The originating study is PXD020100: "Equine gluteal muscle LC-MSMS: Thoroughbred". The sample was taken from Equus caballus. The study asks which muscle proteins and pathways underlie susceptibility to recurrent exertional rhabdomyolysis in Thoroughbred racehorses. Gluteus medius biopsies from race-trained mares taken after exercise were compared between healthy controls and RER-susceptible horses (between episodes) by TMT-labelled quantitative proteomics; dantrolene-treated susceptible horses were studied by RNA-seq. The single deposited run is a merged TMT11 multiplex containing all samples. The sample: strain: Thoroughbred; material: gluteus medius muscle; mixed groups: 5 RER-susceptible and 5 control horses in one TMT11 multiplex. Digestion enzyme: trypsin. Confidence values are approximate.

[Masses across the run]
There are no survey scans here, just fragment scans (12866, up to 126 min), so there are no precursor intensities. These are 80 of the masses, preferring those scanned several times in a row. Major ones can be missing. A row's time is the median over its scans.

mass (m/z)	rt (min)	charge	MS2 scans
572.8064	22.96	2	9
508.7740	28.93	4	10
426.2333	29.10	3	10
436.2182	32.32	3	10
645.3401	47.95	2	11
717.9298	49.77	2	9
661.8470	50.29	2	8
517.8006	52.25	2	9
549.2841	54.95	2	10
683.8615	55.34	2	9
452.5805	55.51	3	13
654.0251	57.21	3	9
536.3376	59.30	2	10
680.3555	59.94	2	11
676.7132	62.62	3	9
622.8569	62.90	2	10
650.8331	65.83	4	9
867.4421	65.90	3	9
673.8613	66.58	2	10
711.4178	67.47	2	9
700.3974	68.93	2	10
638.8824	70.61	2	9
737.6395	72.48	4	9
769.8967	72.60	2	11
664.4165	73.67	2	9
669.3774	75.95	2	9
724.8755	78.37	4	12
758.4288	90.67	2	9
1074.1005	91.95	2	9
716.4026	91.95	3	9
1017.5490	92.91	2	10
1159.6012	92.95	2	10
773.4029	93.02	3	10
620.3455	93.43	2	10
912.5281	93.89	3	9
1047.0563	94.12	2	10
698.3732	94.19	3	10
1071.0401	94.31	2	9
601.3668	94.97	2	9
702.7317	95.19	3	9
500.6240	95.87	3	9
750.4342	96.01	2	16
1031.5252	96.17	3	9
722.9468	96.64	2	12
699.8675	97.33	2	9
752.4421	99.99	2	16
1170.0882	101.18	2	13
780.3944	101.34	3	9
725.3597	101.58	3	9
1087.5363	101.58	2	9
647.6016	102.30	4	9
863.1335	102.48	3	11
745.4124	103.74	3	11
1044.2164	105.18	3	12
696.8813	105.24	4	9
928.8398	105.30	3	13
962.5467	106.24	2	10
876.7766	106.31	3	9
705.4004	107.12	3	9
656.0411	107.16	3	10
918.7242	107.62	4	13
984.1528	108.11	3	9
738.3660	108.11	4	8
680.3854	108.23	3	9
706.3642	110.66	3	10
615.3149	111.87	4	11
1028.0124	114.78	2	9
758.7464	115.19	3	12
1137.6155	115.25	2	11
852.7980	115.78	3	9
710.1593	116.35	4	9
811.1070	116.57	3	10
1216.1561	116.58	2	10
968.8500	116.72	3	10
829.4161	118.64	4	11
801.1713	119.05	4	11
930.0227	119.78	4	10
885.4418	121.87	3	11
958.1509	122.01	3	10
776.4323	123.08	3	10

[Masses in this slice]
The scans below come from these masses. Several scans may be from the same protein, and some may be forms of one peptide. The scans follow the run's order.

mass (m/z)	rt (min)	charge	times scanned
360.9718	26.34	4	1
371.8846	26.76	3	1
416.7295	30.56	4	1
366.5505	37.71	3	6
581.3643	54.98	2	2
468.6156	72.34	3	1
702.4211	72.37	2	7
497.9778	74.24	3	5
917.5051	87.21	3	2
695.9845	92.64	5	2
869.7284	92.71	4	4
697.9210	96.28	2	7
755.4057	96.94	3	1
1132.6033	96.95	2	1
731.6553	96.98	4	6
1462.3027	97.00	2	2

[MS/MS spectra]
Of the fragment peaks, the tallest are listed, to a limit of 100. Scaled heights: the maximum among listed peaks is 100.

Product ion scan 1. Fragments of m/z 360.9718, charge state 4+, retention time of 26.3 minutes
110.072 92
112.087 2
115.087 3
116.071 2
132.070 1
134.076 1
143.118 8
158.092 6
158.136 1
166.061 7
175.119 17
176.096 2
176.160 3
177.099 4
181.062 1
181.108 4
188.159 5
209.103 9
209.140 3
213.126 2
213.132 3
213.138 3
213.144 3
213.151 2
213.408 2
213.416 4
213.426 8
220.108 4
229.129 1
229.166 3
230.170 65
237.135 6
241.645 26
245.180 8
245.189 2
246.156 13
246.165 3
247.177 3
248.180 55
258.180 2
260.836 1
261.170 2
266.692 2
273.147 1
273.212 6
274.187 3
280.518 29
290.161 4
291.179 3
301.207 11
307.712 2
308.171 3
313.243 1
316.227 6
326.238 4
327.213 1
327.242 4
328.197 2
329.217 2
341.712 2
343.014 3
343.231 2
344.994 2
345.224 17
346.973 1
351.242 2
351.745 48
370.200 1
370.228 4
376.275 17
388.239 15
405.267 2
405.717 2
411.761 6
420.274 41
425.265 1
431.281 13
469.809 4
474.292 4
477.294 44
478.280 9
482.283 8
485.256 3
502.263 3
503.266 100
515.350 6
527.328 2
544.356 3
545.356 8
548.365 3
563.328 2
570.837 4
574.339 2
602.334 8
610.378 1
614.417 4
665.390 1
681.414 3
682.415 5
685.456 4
Putative IDs:
- [+229.1629]-ASDVHAVRK[+229.1629] (99%)
Source protein: Pyruvate kinase (PKM, A0A5F5PZ03)
Peak annotations: 376.275 y1, 266.692 y2(2+), 316.227 y3(2+), 351.745 y4(2+), 420.274 y5(2+), 280.518 y5(3+), 469.809 y6(2+), 570.837 y8(2+), 301.207 b1, 388.239 b2, 503.266 b3, 602.334 b4, 370.200 b5(2+), 405.717 b6(2+), 515.350 y2-NH3, 258.180 y2-NH3(2+), 614.417 y3-NH3, 307.712 y3-NH3(2+), 685.456 y4-NH3, 343.231 y4-NH3(2+), 411.761 y5-NH3(2+), 370.228 b2-H2O, 485.256 b3-H2O, 273.212 a1, 574.339 a4, 181.108 internal HA-CO, 209.103 internal HA, 209.140 internal VH-CO, 237.135 internal VH, 308.171 internal VHA, 327.213 internal AVR, 110.072 immonium H, 112.087 immonium R-NH3, 230.170 whole tag

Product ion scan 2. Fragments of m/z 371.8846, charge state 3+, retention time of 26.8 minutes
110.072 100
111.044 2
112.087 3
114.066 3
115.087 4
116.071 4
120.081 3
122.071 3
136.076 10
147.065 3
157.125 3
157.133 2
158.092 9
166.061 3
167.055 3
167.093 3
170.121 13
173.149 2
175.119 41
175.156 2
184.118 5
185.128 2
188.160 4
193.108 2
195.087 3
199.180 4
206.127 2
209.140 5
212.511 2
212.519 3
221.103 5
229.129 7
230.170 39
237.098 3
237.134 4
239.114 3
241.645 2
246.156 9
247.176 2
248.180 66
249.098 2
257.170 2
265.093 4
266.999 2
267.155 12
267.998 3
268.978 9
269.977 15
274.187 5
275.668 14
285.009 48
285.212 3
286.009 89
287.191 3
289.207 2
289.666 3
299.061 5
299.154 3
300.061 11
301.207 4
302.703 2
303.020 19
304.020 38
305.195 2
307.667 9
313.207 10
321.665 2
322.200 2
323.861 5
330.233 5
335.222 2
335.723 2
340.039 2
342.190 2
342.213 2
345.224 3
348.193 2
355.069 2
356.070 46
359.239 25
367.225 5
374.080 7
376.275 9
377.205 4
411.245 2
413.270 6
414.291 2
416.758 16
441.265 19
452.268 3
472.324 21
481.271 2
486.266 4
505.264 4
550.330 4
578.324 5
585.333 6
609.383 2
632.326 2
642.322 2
Putative IDs:
- [+229.1629]-M[+15.9949]QHLIAR (99%)
Source protein: Pyruvate kinase (PKM, A0A5F5PZ03)
Peak annotations: 175.119 y1, 246.156 y2, 359.239 y3, 472.324 y4, 609.383 y5, 305.195 y5(2+), 377.205 b1, 505.264 b2, 642.322 b3, 321.665 b3(2+), 158.092 y1-NH3, 229.129 y2-NH3, 342.213 y3-NH3, 441.265 b2-CH4SO, 578.324 b3-CH4SO, 110.072 immonium H, 112.087 immonium R-NH3, 230.170 whole tag

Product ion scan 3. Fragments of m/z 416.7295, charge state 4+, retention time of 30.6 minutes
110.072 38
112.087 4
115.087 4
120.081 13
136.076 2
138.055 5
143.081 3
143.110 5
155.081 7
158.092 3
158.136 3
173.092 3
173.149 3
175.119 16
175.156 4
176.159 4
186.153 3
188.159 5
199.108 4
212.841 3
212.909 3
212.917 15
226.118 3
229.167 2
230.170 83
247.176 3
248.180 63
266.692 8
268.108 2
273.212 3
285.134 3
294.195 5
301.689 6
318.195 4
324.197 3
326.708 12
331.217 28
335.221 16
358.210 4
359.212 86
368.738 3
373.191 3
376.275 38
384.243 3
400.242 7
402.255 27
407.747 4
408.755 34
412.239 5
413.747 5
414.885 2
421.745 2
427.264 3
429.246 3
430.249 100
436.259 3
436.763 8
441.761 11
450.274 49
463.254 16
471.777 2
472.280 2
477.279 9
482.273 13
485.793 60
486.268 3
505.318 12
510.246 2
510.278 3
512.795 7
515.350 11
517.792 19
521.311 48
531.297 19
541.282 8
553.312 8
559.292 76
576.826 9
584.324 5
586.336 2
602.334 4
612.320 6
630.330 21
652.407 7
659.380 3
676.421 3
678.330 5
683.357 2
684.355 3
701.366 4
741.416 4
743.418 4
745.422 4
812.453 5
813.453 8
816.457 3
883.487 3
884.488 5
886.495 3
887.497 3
Putative IDs:
- [+229.1629]-EAEAAM[+15.9949]FHRK[+229.1629] (99%)
Source protein: Pyruvate kinase (PKM, A0A5F5PZ03)
Peak annotations: 376.275 y1, 266.692 y2(2+), 335.221 y3(2+), 408.755 y4(2+), 482.273 y5(2+), 517.792 y6(2+), 553.312 y7(2+), 359.212 b1, 430.249 b2, 559.292 b3, 630.330 b4, 701.366 b5, 515.350 y2-NH3, 652.407 y3-NH3, 326.708 y3-NH3(2+), 400.242 y4-NH3(2+), 450.274 y5-CH4SO(2+), 485.793 y6-CH4SO(2+), 521.311 y7-CH4SO(2+), 412.239 b2-H2O, 541.282 b3-H2O, 612.320 b4-H2O, 683.357 b5-H2O, 331.217 a1, 402.255 a2, 531.297 a3, 602.334 a4, 115.087 internal AA-CO, 143.081 internal AA, 285.134 internal FH, 110.072 immonium H, 112.087 immonium R-NH3, 120.081 immonium F, 230.170 whole tag

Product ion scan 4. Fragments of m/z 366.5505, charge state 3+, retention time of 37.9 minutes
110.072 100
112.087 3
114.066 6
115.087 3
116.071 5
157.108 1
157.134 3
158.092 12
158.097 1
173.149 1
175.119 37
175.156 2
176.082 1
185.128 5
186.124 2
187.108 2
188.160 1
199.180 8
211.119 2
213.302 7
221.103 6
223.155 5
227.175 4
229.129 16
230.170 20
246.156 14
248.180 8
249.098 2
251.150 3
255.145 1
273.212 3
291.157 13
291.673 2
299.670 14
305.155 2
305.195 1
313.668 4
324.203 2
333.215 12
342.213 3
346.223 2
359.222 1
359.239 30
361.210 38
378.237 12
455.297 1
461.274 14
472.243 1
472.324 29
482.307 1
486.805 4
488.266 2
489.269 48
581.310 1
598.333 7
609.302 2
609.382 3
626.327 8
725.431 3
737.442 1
Compared with scan 2, this peptide measures about 16.00 Da lighter. Shared peaks include scan 2's y1, y2, y3, y4, y5 and y5(2+). Moved by the same mass, divided by the ion's charge: that scan's b1 to 361.210, b2 to 489.269, b3 to 626.327, b3(2+) to 313.668.
Putative IDs:
- [+229.1629]-MQHLIAR (99%)
Source protein: Pyruvate kinase (PKM, A0A5F5PZ03)
Peak annotations: 175.119 y1, 246.156 y2, 359.239 y3, 472.324 y4, 609.382 y5, 305.195 y5(2+), 737.442 y6, 361.210 b1, 489.269 b2, 626.327 b3, 313.668 b3(2+), 157.108 y1-H2O, 158.092 y1-NH3, 229.129 y2-NH3, 342.213 y3-NH3, 455.297 y4-NH3, 472.243 b2-NH3, 609.302 b3-NH3, 305.155 b3-NH3(2+), 333.215 a1, 461.274 a2, 598.333 a3, 157.134 internal IA-CO, 185.128 internal IA, 199.180 internal LI-CO, 223.155 internal HL-CO, 227.175 internal LI, 251.150 internal HL, 110.072 immonium H, 112.087 immonium R-NH3, 230.170 whole tag

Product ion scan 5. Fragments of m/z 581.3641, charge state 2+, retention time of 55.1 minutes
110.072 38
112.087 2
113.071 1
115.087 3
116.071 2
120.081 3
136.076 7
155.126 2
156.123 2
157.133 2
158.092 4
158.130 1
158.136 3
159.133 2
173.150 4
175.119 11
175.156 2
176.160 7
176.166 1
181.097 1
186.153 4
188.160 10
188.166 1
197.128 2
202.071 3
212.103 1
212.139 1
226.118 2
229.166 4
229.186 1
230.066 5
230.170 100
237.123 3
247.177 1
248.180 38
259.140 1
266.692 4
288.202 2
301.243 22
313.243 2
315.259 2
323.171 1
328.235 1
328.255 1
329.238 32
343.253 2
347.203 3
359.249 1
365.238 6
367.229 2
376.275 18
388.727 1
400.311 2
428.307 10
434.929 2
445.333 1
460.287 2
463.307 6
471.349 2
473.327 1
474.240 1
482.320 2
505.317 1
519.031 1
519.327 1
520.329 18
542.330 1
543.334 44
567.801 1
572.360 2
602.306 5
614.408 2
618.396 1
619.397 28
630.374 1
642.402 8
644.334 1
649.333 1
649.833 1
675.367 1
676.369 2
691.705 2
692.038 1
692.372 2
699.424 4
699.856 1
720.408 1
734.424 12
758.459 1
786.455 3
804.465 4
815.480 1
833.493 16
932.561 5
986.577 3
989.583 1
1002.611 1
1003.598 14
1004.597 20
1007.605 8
Putative IDs:
- [+229.1629]-VVDVGSK[+229.1629] (99%)
Source protein: Pyruvate kinase (PKM, A0A5F5PZ03)
Peak annotations: 376.275 y1, 463.307 y2, 520.329 y3, 619.397 y4, 734.424 y5, 833.493 y6, 329.238 b1, 428.307 b2, 543.334 b3, 642.402 b4, 699.424 b5, 786.455 b6, 359.249 y1-NH3, 815.480 y6-H2O, 301.243 a1, 400.311 a2, 614.408 a4, 758.459 a6, 572.360 precursor-H2O(2+), 230.170 whole tag

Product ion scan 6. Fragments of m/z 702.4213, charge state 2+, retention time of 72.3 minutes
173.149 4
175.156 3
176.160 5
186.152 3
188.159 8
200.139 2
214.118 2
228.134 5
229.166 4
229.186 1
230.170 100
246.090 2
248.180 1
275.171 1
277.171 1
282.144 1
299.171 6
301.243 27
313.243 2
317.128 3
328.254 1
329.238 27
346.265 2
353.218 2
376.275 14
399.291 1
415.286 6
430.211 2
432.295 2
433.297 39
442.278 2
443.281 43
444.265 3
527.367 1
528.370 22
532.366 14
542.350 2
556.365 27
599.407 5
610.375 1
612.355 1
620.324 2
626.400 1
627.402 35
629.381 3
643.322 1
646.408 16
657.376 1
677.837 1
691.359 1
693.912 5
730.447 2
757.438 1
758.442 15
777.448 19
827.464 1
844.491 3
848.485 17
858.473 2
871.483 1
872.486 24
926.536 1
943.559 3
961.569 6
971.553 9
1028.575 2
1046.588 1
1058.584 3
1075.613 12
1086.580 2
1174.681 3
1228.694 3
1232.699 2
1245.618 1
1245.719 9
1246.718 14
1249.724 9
Putative IDs:
- [+229.1629]-VNLAMNVGK[+229.1629] (99%)
Source protein: Pyruvate kinase (PKM, A0A5F5PZ03)
Peak annotations: 376.275 y1, 433.297 y2, 532.366 y3, 646.408 y4, 777.448 y5, 848.485 y6, 961.569 y7, 1075.613 y8, 329.238 b1, 443.281 b2, 556.365 b3, 627.402 b4, 758.442 b5, 872.486 b6, 971.553 b7, 1028.575 b8, 629.381 y4-NH3, 1058.584 y8-NH3, 610.375 b4-NH3, 301.243 a1, 415.286 a2, 528.370 a3, 599.407 a4, 730.447 a5, 844.491 a6, 943.559 a7, 693.912 precursor-NH3(2+), 200.139 internal NL-CO, 214.118 internal NV, 228.134 internal NL, 246.090 internal MN, 299.171 internal NLA, 317.128 internal AMN, 430.211 internal NLAM, 230.170 whole tag

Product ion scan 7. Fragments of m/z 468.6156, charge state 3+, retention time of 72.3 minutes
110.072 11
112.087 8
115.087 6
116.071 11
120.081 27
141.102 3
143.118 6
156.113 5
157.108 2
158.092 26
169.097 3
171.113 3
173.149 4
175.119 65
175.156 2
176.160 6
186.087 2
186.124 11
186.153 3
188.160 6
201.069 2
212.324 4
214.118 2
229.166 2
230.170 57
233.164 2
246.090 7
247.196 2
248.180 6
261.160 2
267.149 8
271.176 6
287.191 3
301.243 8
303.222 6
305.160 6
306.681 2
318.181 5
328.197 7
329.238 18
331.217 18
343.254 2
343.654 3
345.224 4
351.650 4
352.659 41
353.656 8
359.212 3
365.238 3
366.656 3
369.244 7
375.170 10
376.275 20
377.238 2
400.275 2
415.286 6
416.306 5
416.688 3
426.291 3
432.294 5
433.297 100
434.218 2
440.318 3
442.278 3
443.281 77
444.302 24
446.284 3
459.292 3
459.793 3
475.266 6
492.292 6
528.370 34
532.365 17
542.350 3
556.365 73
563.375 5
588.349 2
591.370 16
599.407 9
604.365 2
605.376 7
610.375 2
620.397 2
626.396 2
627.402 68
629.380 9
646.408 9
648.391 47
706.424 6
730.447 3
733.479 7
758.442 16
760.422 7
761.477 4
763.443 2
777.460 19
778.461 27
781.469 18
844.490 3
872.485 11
Same neutral mass as scan 6, at another charge and at about the same time. Recurring here: that scan's b3, b4, b5, b6, y1, y2, y3 and y4.
Putative IDs:
- [+229.1629]-VNLAMNVGK[+229.1629] (99%)
Source protein: Pyruvate kinase (PKM, A0A5F5PZ03)
Peak annotations: 376.275 y1, 433.297 y2, 532.365 y3, 646.408 y4, 359.212 y8(3+), 329.238 b1, 443.281 b2, 556.365 b3, 627.402 b4, 758.442 b5, 872.485 b6, 629.380 y4-NH3, 760.422 y5-NH3, 610.375 b4-NH3, 301.243 a1, 415.286 a2, 528.370 a3, 599.407 a4, 730.447 a5, 844.490 a6, 186.124 internal NV-CO, 214.118 internal NV, 246.090 internal MN, 230.170 whole tag

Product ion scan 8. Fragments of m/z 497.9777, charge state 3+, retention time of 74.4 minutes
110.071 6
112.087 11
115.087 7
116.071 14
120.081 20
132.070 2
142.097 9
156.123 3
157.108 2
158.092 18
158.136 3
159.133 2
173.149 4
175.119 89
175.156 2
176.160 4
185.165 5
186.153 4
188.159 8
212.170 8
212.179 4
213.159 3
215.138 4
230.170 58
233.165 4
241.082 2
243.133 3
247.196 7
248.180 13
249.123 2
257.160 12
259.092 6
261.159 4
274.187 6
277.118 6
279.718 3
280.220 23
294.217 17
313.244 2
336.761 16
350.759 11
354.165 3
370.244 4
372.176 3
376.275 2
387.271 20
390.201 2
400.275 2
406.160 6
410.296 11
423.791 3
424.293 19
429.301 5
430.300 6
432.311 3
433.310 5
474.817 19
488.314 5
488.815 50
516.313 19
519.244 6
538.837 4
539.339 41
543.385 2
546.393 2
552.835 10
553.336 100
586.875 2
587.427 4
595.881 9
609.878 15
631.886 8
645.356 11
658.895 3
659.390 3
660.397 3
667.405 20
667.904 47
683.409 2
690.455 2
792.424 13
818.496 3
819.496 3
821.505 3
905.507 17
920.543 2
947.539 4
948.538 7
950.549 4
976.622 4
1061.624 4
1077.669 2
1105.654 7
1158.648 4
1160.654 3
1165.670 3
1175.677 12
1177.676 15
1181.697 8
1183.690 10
Putative IDs:
- [+229.1629]-K[+229.1629]LFEELVR (99%)
Source protein: Pyruvate kinase (PKM, A0A5F5PZ03)
Peak annotations: 175.119 y1, 274.187 y2, 387.271 y3, 516.313 y4, 645.356 y5, 792.424 y6, 905.507 y7, 587.427 b1, 294.217 b1(2+), 350.759 b2(2+), 424.293 b3(2+), 976.622 b4, 488.815 b4(2+), 1105.654 b5, 553.336 b5(2+), 609.878 b6(2+), 157.108 y1-H2O, 158.092 y1-NH3, 257.160 y2-NH3, 370.244 y3-NH3, 1077.669 a5, 185.165 internal LV-CO, 213.159 internal LV, 215.138 internal EL-CO, 233.165 internal LF-CO, 241.082 internal EE-H2O, 243.133 internal EL, 249.123 internal FE-CO, 259.092 internal EE, 261.159 internal LF, 277.118 internal FE, 354.165 internal EEL-H2O, 372.176 internal EEL, 390.201 internal LFE, 406.160 internal FEE, 519.244 internal LFEE, 112.087 immonium R-NH3, 120.081 immonium F, 230.170 whole tag

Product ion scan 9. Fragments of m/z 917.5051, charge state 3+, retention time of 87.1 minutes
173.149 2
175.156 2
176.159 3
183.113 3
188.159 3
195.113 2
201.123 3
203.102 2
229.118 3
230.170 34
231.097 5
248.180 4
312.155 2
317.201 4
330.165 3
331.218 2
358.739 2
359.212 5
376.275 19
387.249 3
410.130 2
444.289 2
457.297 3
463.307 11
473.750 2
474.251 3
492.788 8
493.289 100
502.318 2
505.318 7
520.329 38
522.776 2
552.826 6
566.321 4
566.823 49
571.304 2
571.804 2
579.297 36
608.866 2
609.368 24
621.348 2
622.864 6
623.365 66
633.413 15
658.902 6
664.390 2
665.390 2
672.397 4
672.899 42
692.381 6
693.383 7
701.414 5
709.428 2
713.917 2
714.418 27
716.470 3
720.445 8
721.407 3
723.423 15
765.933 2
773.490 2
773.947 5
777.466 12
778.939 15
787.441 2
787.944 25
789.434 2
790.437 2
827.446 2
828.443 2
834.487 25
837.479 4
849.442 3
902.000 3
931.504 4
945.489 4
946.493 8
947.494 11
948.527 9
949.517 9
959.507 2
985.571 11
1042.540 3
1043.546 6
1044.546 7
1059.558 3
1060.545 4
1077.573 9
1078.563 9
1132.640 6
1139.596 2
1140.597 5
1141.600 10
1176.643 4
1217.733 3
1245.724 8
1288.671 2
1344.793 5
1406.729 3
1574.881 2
Putative IDs:
- [+229.1629]-EK[+229.1629]GPDFLVTEVENGGSLGSK[+229.1629] (99%)
Source protein: Pyruvate kinase (PKM, A0A5F5PZ03)
Peak annotations: 376.275 y1, 463.307 y2, 520.329 y3, 633.413 y4, 720.445 y5, 777.466 y6, 834.487 y7, 948.527 y8, 1077.573 y9, 1176.643 y10, 1406.729 y12, 359.212 b1, 716.470 b2, 358.739 b2(2+), 773.490 b3, 387.249 b3(2+), 985.571 b5, 493.289 b5(2+), 1132.640 b6, 566.823 b6(2+), 1245.724 b7, 623.365 b7(2+), 1344.793 b8, 672.899 b8(2+), 723.423 b9(2+), 1574.881 b10, 787.944 b10(2+), 837.479 b11(2+), 902.000 b12(2+), 1059.558 b16(2+), 502.318 y3-H2O, 931.504 y8-NH3, 1060.545 y9-NH3, 664.390 b8-NH3(2+), 714.418 b9-H2O(2+), 778.939 b10-H2O(2+), 331.218 a1, 1217.733 a7, 183.113 internal VT-H2O, 201.123 internal VT, 203.102 internal TE-CO, 229.118 internal EV, 231.097 internal TE, 312.155 internal VTE-H2O, 330.165 internal VTE, 230.170 whole tag

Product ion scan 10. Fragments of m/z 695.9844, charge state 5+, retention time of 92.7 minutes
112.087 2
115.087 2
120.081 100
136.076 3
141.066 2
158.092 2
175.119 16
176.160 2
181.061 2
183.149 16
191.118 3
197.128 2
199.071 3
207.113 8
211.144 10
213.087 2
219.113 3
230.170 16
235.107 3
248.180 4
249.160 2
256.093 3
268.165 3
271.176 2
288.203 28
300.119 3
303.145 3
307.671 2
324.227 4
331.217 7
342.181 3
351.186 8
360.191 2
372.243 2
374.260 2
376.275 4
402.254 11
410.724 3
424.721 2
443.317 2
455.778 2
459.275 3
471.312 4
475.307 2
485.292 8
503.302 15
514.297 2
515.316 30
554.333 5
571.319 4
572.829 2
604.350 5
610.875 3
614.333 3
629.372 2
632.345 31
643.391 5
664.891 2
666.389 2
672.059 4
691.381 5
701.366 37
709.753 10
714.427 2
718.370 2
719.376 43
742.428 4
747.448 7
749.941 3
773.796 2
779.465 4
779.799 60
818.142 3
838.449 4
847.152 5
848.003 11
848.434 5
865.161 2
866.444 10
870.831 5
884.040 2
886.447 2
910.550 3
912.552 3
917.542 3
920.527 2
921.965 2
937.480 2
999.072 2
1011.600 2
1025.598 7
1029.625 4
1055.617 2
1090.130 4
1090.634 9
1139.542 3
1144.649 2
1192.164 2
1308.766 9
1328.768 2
Putative IDs:
- [+229.1629]-TATESFASDPILYRPVAVALDTK[+229.1629]GPEIR (99%)
Source protein: Pyruvate kinase (PKM, A0A5F5PZ03)
Peak annotations: 175.119 y1, 288.203 y2, 514.297 y4, 571.319 y5, 1029.625 y7, 515.316 y7(2+), 1144.649 y8, 572.829 y8(2+), 629.372 y9(2+), 1328.768 y10, 664.891 y10(2+), 714.427 y11(2+), 749.941 y12(2+), 848.003 y14(2+), 672.059 y16(3+), 709.753 y17(3+), 747.448 y18(3+), 779.799 y19(3+), 818.142 y20(3+), 847.152 y21(3+), 870.831 y22(3+), 331.217 b1, 402.254 b2, 503.302 b3, 632.345 b4, 719.376 b5, 866.444 b6, 937.480 b7, 1139.542 b9, 158.092 y1-NH3, 271.176 y2-NH3, 917.542 y15-NH3(2+), 999.072 y16-NH3(2+), 1055.617 y17-NH3(2+), 485.292 b3-H2O, 614.333 b4-H2O, 701.366 b5-H2O, 848.434 b6-H2O, 374.260 a2, 475.307 a3, 604.350 a4, 691.381 a5, 838.449 a6, 183.149 internal PI-CO, 191.118 internal FA-CO, 197.128 internal PV, 207.113 internal SF-CO, 211.144 internal PI, 213.087 internal DP, 219.113 internal FA, 235.107 internal SF, 268.165 internal PVA, 300.119 internal SDP, 324.227 internal PIL, 643.391 internal PILYR, 112.087 immonium R-NH3, 120.081 immonium F, 136.076 immonium Y, 230.170 whole tag

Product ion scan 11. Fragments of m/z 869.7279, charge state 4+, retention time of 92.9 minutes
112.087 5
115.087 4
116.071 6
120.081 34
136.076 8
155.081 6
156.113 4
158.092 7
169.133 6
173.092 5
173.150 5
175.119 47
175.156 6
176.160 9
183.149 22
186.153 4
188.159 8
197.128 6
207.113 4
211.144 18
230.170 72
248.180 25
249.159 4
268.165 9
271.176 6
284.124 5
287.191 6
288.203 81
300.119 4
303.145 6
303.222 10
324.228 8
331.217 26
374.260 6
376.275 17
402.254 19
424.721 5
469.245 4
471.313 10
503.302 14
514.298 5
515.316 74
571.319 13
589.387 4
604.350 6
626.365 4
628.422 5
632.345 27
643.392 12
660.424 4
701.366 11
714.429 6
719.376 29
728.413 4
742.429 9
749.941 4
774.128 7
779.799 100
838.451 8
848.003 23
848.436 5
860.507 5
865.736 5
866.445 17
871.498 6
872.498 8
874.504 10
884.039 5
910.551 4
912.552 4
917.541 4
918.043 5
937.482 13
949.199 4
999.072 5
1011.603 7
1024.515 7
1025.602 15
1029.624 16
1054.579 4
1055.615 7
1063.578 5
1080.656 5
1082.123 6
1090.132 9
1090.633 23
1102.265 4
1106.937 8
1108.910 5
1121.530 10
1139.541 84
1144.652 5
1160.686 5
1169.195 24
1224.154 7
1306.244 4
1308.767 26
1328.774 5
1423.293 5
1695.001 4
Same neutral mass as scan 10, at another charge and at about the same time. Shared peaks include scan 10's y7, y7(2+), y8, y10, y11(2+), y12(2+), y14(2+) and y19(3+).
Putative IDs:
- [+229.1629]-TATESFASDPILYRPVAVALDTK[+229.1629]GPEIR (99%)
Source protein: Pyruvate kinase (PKM, A0A5F5PZ03)
Peak annotations: 175.119 y1, 288.203 y2, 514.298 y4, 571.319 y5, 1029.624 y7, 515.316 y7(2+), 1144.652 y8, 1328.774 y10, 714.429 y11(2+), 749.941 y12(2+), 1695.001 y14, 848.003 y14(2+), 1169.195 y19(2+), 779.799 y19(3+), 331.217 b1, 402.254 b2, 503.302 b3, 632.345 b4, 719.376 b5, 866.445 b6, 937.482 b7, 1024.515 b8, 1139.541 b9, 1224.154 b21(2+), 1063.578 b26(3+), 158.092 y1-NH3, 271.176 y2-NH3, 917.541 y15-NH3(2+), 999.072 y16-NH3(2+), 1055.615 y17-NH3(2+), 1160.686 y19-NH3(2+), 701.366 b5-H2O, 848.436 b6-H2O, 1121.530 b9-H2O, 303.222 a1, 374.260 a2, 604.350 a4, 838.451 a6, 155.081 internal GP, 169.133 internal PV-CO, 173.092 internal AT, 183.149 internal PI-CO, 197.128 internal PV, 211.144 internal PI, 268.165 internal PVA, 284.124 internal GPE, 300.119 internal SDP, 324.228 internal PIL, 643.392 internal PILYR, 112.087 immonium R-NH3, 120.081 immonium F, 136.076 immonium Y, 230.170 whole tag, 918.043 y15-NH3(2+)+i

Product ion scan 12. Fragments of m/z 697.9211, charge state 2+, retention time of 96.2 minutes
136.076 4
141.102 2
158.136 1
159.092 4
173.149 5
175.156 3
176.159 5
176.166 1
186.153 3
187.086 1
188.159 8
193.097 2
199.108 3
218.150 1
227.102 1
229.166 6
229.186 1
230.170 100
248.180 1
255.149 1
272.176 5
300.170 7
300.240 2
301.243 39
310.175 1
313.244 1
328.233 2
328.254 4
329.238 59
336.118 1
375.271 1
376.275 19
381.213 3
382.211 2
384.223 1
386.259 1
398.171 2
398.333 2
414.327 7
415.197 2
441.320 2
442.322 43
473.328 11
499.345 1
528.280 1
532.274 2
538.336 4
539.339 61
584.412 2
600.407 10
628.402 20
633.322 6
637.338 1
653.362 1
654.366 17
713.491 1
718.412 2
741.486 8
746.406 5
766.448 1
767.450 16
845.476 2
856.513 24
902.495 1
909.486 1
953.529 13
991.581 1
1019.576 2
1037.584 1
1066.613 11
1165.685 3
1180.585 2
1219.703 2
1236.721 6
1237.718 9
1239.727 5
Putative IDs:
- [+229.1629]-VLWLDYK[+229.1629] (99%)
Source protein: Pyruvate kinase (PKM, A0A5F5PZ03)
Peak annotations: 376.275 y1, 539.339 y2, 654.366 y3, 767.450 y4, 953.529 y5, 1066.613 y6, 329.238 b1, 442.322 b2, 628.402 b3, 741.486 b4, 856.513 b5, 1019.576 b6, 637.338 y3-NH3, 301.243 a1, 414.327 a2, 600.407 a3, 713.491 a4, 991.581 a6, 272.176 internal LW-CO, 300.170 internal LW, 415.197 internal WLD, 528.280 internal LWLD, 136.076 immonium Y, 159.092 immonium W, 230.170 whole tag

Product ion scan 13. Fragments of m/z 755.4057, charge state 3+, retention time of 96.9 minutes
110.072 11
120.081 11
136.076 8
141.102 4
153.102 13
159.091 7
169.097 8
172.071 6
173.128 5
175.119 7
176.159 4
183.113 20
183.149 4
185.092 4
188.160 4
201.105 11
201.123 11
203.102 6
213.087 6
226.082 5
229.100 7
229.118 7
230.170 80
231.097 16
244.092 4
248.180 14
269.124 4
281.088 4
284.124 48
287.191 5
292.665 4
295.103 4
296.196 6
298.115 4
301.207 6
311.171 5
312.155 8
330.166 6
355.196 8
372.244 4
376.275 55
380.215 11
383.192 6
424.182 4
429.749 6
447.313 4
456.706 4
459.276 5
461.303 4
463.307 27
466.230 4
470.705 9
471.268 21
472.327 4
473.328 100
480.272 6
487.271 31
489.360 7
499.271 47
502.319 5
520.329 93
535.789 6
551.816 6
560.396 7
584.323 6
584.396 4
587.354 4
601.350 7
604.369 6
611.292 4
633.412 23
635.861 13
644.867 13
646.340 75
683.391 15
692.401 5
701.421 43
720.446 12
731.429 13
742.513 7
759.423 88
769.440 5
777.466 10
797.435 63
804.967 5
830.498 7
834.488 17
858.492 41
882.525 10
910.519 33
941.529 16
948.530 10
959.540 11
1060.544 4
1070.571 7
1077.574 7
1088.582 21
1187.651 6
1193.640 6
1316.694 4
Against scan 9, this peptide measures about 486.30 Da lighter. Shared peaks include that scan's y2, y3, y4, y5, y6, y7, y8 and y9. Shifted by that mass: scan 9's b3 to 287.191 (b1 here), b5 to 499.271 (b3 here), b6 to 646.340 (b4 here), b7 to 759.423 (b5 here), b8 to 858.492 (b6 here).
Putative IDs:
- [+229.1629]-GPDFLVTEVENGGSLGSK[+229.1629] (99%)
Source protein: Pyruvate kinase (PKM, A0A5F5PZ03)
Peak annotations: 376.275 y1, 463.307 y2, 520.329 y3, 633.412 y4, 720.446 y5, 777.466 y6, 834.488 y7, 948.530 y8, 1077.574 y9, 287.191 b1, 499.271 b3, 646.340 b4, 759.423 b5, 858.492 b6, 959.540 b7, 1088.582 b8, 1187.651 b9, 1316.694 b10, 502.319 y3-H2O, 1060.544 y9-NH3, 941.529 b7-H2O, 1070.571 b8-H2O, 731.429 a5, 830.498 a6, 172.071 internal NG, 173.128 internal VT-CO, 183.113 internal VT-H2O, 185.092 internal PD-CO, 201.123 internal VT, 203.102 internal TE-CO, 213.087 internal PD, 226.082 internal EN-H2O, 229.118 internal EV, 231.097 internal TE, 244.092 internal EN, 312.155 internal VTE-H2O, 330.166 internal VTE, 120.081 immonium F, 230.170 whole tag
Probable co-eluting peptide: [+229.1629]-AGEPVNIPADVTGLPMPK[+229.1629], charge 3, m/z 755.42; its peaks: 473.328 y2, 487.271 b3, 584.323 b4, 604.369 y3, 683.391 b5, 701.421 y4, 797.435 b6, 910.519 b7, 1193.640 b10

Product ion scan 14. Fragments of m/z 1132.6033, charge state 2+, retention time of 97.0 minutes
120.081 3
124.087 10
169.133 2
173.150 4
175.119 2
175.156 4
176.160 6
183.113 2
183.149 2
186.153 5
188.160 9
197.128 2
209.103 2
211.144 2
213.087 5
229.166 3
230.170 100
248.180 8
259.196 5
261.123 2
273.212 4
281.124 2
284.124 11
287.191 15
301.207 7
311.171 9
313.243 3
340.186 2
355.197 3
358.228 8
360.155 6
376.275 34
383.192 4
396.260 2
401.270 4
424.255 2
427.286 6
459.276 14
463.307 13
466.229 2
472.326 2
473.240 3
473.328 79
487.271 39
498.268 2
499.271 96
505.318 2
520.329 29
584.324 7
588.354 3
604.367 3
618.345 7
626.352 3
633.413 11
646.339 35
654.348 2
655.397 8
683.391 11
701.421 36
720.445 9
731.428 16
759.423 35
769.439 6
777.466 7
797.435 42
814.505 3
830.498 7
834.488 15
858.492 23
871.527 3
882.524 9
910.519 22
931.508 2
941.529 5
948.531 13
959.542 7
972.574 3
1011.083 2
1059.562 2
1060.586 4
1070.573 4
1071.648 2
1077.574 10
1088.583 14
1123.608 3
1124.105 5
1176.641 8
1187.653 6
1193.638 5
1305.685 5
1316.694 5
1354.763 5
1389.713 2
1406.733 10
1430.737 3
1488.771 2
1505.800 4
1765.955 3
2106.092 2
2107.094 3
Same neutral mass as scan 13, in a different charge state and at about the same time. Recurring here: that scan's y2, y3, y4, y5, y6, y7, y8 and y9.
Putative IDs:
- [+229.1629]-GPDFLVTEVENGGSLGSK[+229.1629] (99%)
Source protein: Pyruvate kinase (PKM, A0A5F5PZ03)
Peak annotations: 376.275 y1, 463.307 y2, 520.329 y3, 633.413 y4, 720.445 y5, 777.466 y6, 834.488 y7, 948.531 y8, 1077.574 y9, 1176.641 y10, 1305.685 y11, 1406.733 y12, 1505.800 y13, 1765.955 y15, 287.191 b1, 499.271 b3, 646.339 b4, 759.423 b5, 858.492 b6, 959.542 b7, 1088.583 b8, 1187.653 b9, 1316.694 b10, 1430.737 b11, 931.508 y8-NH3, 1059.562 y9-H2O, 1389.713 y12-NH3, 1488.771 y13-NH3, 941.529 b7-H2O, 1070.573 b8-H2O, 259.196 a1, 618.345 a4, 731.428 a5, 830.498 a6, 1060.586 a8, 1123.608 precursor-H2O(2+), 1124.105 precursor-NH3(2+), 213.087 internal PD, 360.155 internal PDF, 473.240 internal PDFL, 120.081 immonium F, 230.170 whole tag
Probable co-eluting peptide: [+229.1629]-AGEPVNIPADVTGLPMPK[+229.1629], charge 2, m/z 1132.64; its peaks: 358.228 b2, 473.328 y2, 487.271 b3, 584.324 b4, 604.367 y3, 683.391 b5, 701.421 y4, 797.435 b6, 814.505 y5, 871.527 y6, 910.519 b7, 972.574 y7, 1071.648 y8, 1193.638 b10, 1354.763 y11

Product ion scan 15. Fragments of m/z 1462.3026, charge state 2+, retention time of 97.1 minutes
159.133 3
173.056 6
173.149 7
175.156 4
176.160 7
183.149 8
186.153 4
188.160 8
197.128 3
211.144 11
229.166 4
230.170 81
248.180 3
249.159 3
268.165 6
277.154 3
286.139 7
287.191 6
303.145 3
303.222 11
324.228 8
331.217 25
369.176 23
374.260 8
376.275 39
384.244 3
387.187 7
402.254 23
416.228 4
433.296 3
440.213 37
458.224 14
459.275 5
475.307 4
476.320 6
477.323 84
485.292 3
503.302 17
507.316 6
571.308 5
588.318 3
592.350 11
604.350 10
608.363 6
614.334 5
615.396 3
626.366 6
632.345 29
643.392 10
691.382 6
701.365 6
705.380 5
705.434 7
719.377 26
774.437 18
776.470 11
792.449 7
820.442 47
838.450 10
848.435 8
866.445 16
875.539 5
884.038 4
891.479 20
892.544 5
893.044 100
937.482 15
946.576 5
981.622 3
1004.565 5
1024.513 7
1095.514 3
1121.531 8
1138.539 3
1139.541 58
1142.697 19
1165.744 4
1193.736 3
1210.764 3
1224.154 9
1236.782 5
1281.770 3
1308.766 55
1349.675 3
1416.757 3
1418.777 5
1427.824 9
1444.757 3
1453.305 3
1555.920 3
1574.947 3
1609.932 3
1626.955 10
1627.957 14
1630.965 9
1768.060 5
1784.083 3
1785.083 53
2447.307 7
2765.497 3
Compared with scan 11, the neutral mass is about 552.29 Da lighter. The peaks in common include that scan's b3, b4, b5, b6, b7, b8, b9 and b21(2+). Shifted by that mass, divided by the ion's charge: scan 11's y7 to 477.323 (y2 here), y8 to 592.350 (y3 here), y10 to 776.470 (y5 here), y14 to 1142.697 (y9 here), y19(2+) to 893.044 (y14(2+) here).
Putative IDs:
- [+229.1629]-TATESFASDPILYRPVAVALDTK[+229.1629] (99%)
Source protein: Pyruvate kinase (PKM, A0A5F5PZ03)
Peak annotations: 376.275 y1, 477.323 y2, 592.350 y3, 705.434 y4, 776.470 y5, 875.539 y6, 946.576 y7, 1142.697 y9, 1574.947 y12, 1785.083 y14, 893.044 y14(2+), 331.217 b1, 402.254 b2, 503.302 b3, 632.345 b4, 719.377 b5, 866.445 b6, 937.482 b7, 1024.513 b8, 1139.541 b9, 1349.675 b11, 2447.307 b21, 1224.154 b21(2+), 1281.770 y10-NH3, 1768.060 y14-NH3, 884.038 y14-H2O(2+), 384.244 b2-H2O, 485.292 b3-H2O, 614.334 b4-H2O, 701.365 b5-H2O, 848.435 b6-H2O, 1121.531 b9-H2O, 1444.757 b12-H2O, 303.222 a1, 374.260 a2, 475.307 a3, 604.350 a4, 691.382 a5, 838.450 a6, 1453.305 precursor-H2O(2+), 183.149 internal PI-CO, 197.128 internal PV, 211.144 internal PI, 249.159 internal LY-CO, 268.165 internal PVA, 277.154 internal LY, 324.228 internal PIL, 643.392 internal PILYR, 230.170 whole tag

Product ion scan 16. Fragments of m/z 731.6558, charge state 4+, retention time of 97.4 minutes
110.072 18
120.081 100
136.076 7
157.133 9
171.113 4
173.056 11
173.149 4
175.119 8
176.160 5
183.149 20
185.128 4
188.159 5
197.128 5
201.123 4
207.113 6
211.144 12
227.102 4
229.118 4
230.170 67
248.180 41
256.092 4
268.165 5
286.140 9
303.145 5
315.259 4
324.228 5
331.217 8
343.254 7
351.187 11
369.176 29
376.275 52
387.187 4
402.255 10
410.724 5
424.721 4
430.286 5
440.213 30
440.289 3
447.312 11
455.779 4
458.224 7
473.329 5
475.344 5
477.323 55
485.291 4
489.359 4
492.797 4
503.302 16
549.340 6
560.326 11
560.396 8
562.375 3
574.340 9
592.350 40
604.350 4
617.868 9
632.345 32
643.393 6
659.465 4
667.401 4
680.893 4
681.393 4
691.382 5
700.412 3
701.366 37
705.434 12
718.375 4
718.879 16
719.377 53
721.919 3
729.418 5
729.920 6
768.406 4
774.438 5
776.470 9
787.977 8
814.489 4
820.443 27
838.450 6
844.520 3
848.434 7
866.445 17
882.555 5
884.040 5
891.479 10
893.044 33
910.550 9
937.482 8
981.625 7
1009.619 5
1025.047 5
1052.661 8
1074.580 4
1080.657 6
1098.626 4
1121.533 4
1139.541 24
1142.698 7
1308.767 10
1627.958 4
Same neutral mass as scan 15, in a different charge state and at about the same time. Recurring here: that scan's b9, y1, y2, y3, y4, y5, y9 and y14(2+).
Putative IDs:
- [+229.1629]-TATESFASDPILYRPVAVALDTK[+229.1629] (99%)
Source protein: Pyruvate kinase (PKM, A0A5F5PZ03)
Peak annotations: 376.275 y1, 477.323 y2, 592.350 y3, 705.434 y4, 776.470 y5, 1142.698 y9, 787.977 y12(2+), 844.520 y13(2+), 893.044 y14(2+), 331.217 b1, 402.255 b2, 503.302 b3, 632.345 b4, 719.377 b5, 866.445 b6, 937.482 b7, 1139.541 b9, 1025.047 b17(2+), 1074.580 b18(2+), 574.340 y3-H2O, 884.040 y14-H2O(2+), 485.291 b3-H2O, 701.366 b5-H2O, 848.434 b6-H2O, 1121.533 b9-H2O, 604.350 a4, 691.382 a5, 838.450 a6, 157.133 internal AL-CO, 171.113 internal VA, 183.149 internal PI-CO, 185.128 internal AL, 197.128 internal PV, 201.123 internal LD-CO, 211.144 internal PI, 229.118 internal LD, 268.165 internal PVA, 324.228 internal PIL, 643.393 internal PILYR, 120.081 immonium F, 136.076 immonium Y, 230.170 whole tag

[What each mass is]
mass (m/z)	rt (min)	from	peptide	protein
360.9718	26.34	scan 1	[+229.1629]-ASDVHAVRK[+229.1629]	PKM
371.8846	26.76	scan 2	[+229.1629]-M[+15.9949]QHLIAR	PKM
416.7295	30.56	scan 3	[+229.1629]-EAEAAM[+15.9949]FHRK[+229.1629]	PKM
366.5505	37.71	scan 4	[+229.1629]-MQHLIAR	PKM
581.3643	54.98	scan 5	[+229.1629]-VVDVGSK[+229.1629]	PKM
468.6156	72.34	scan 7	[+229.1629]-VNLAMNVGK[+229.1629]	PKM
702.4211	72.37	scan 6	[+229.1629]-VNLAMNVGK[+229.1629]	PKM
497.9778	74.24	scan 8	[+229.1629]-K[+229.1629]LFEELVR	PKM
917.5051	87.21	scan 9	[+229.1629]-EK[+229.1629]GPDFLVTEVENGGSLGSK[+229.1629]	PKM
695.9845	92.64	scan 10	[+229.1629]-TATESFASDPILYRPVAVALDTK[+229.1629]GPEIR	PKM
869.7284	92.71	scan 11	[+229.1629]-TATESFASDPILYRPVAVALDTK[+229.1629]GPEIR	PKM
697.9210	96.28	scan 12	[+229.1629]-VLWLDYK[+229.1629]	PKM
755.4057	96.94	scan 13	[+229.1629]-GPDFLVTEVENGGSLGSK[+229.1629]	PKM
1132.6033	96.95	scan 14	[+229.1629]-GPDFLVTEVENGGSLGSK[+229.1629]	PKM
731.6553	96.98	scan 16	[+229.1629]-TATESFASDPILYRPVAVALDTK[+229.1629]	PKM
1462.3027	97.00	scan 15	[+229.1629]-TATESFASDPILYRPVAVALDTK[+229.1629]	PKM

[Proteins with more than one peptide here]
- Scans 1, 2, 3, 4, 5, 6, 7, 8, 9, 10, 11, 12, 13, 14, 15 and 16: 11 peptides of Pyruvate kinase (PKM, A0A5F5PZ03). These scans cover residues 159-186, 222-228, 233-239, 253-272, 314-322, 443-466 and 556-564 of its 597 residues.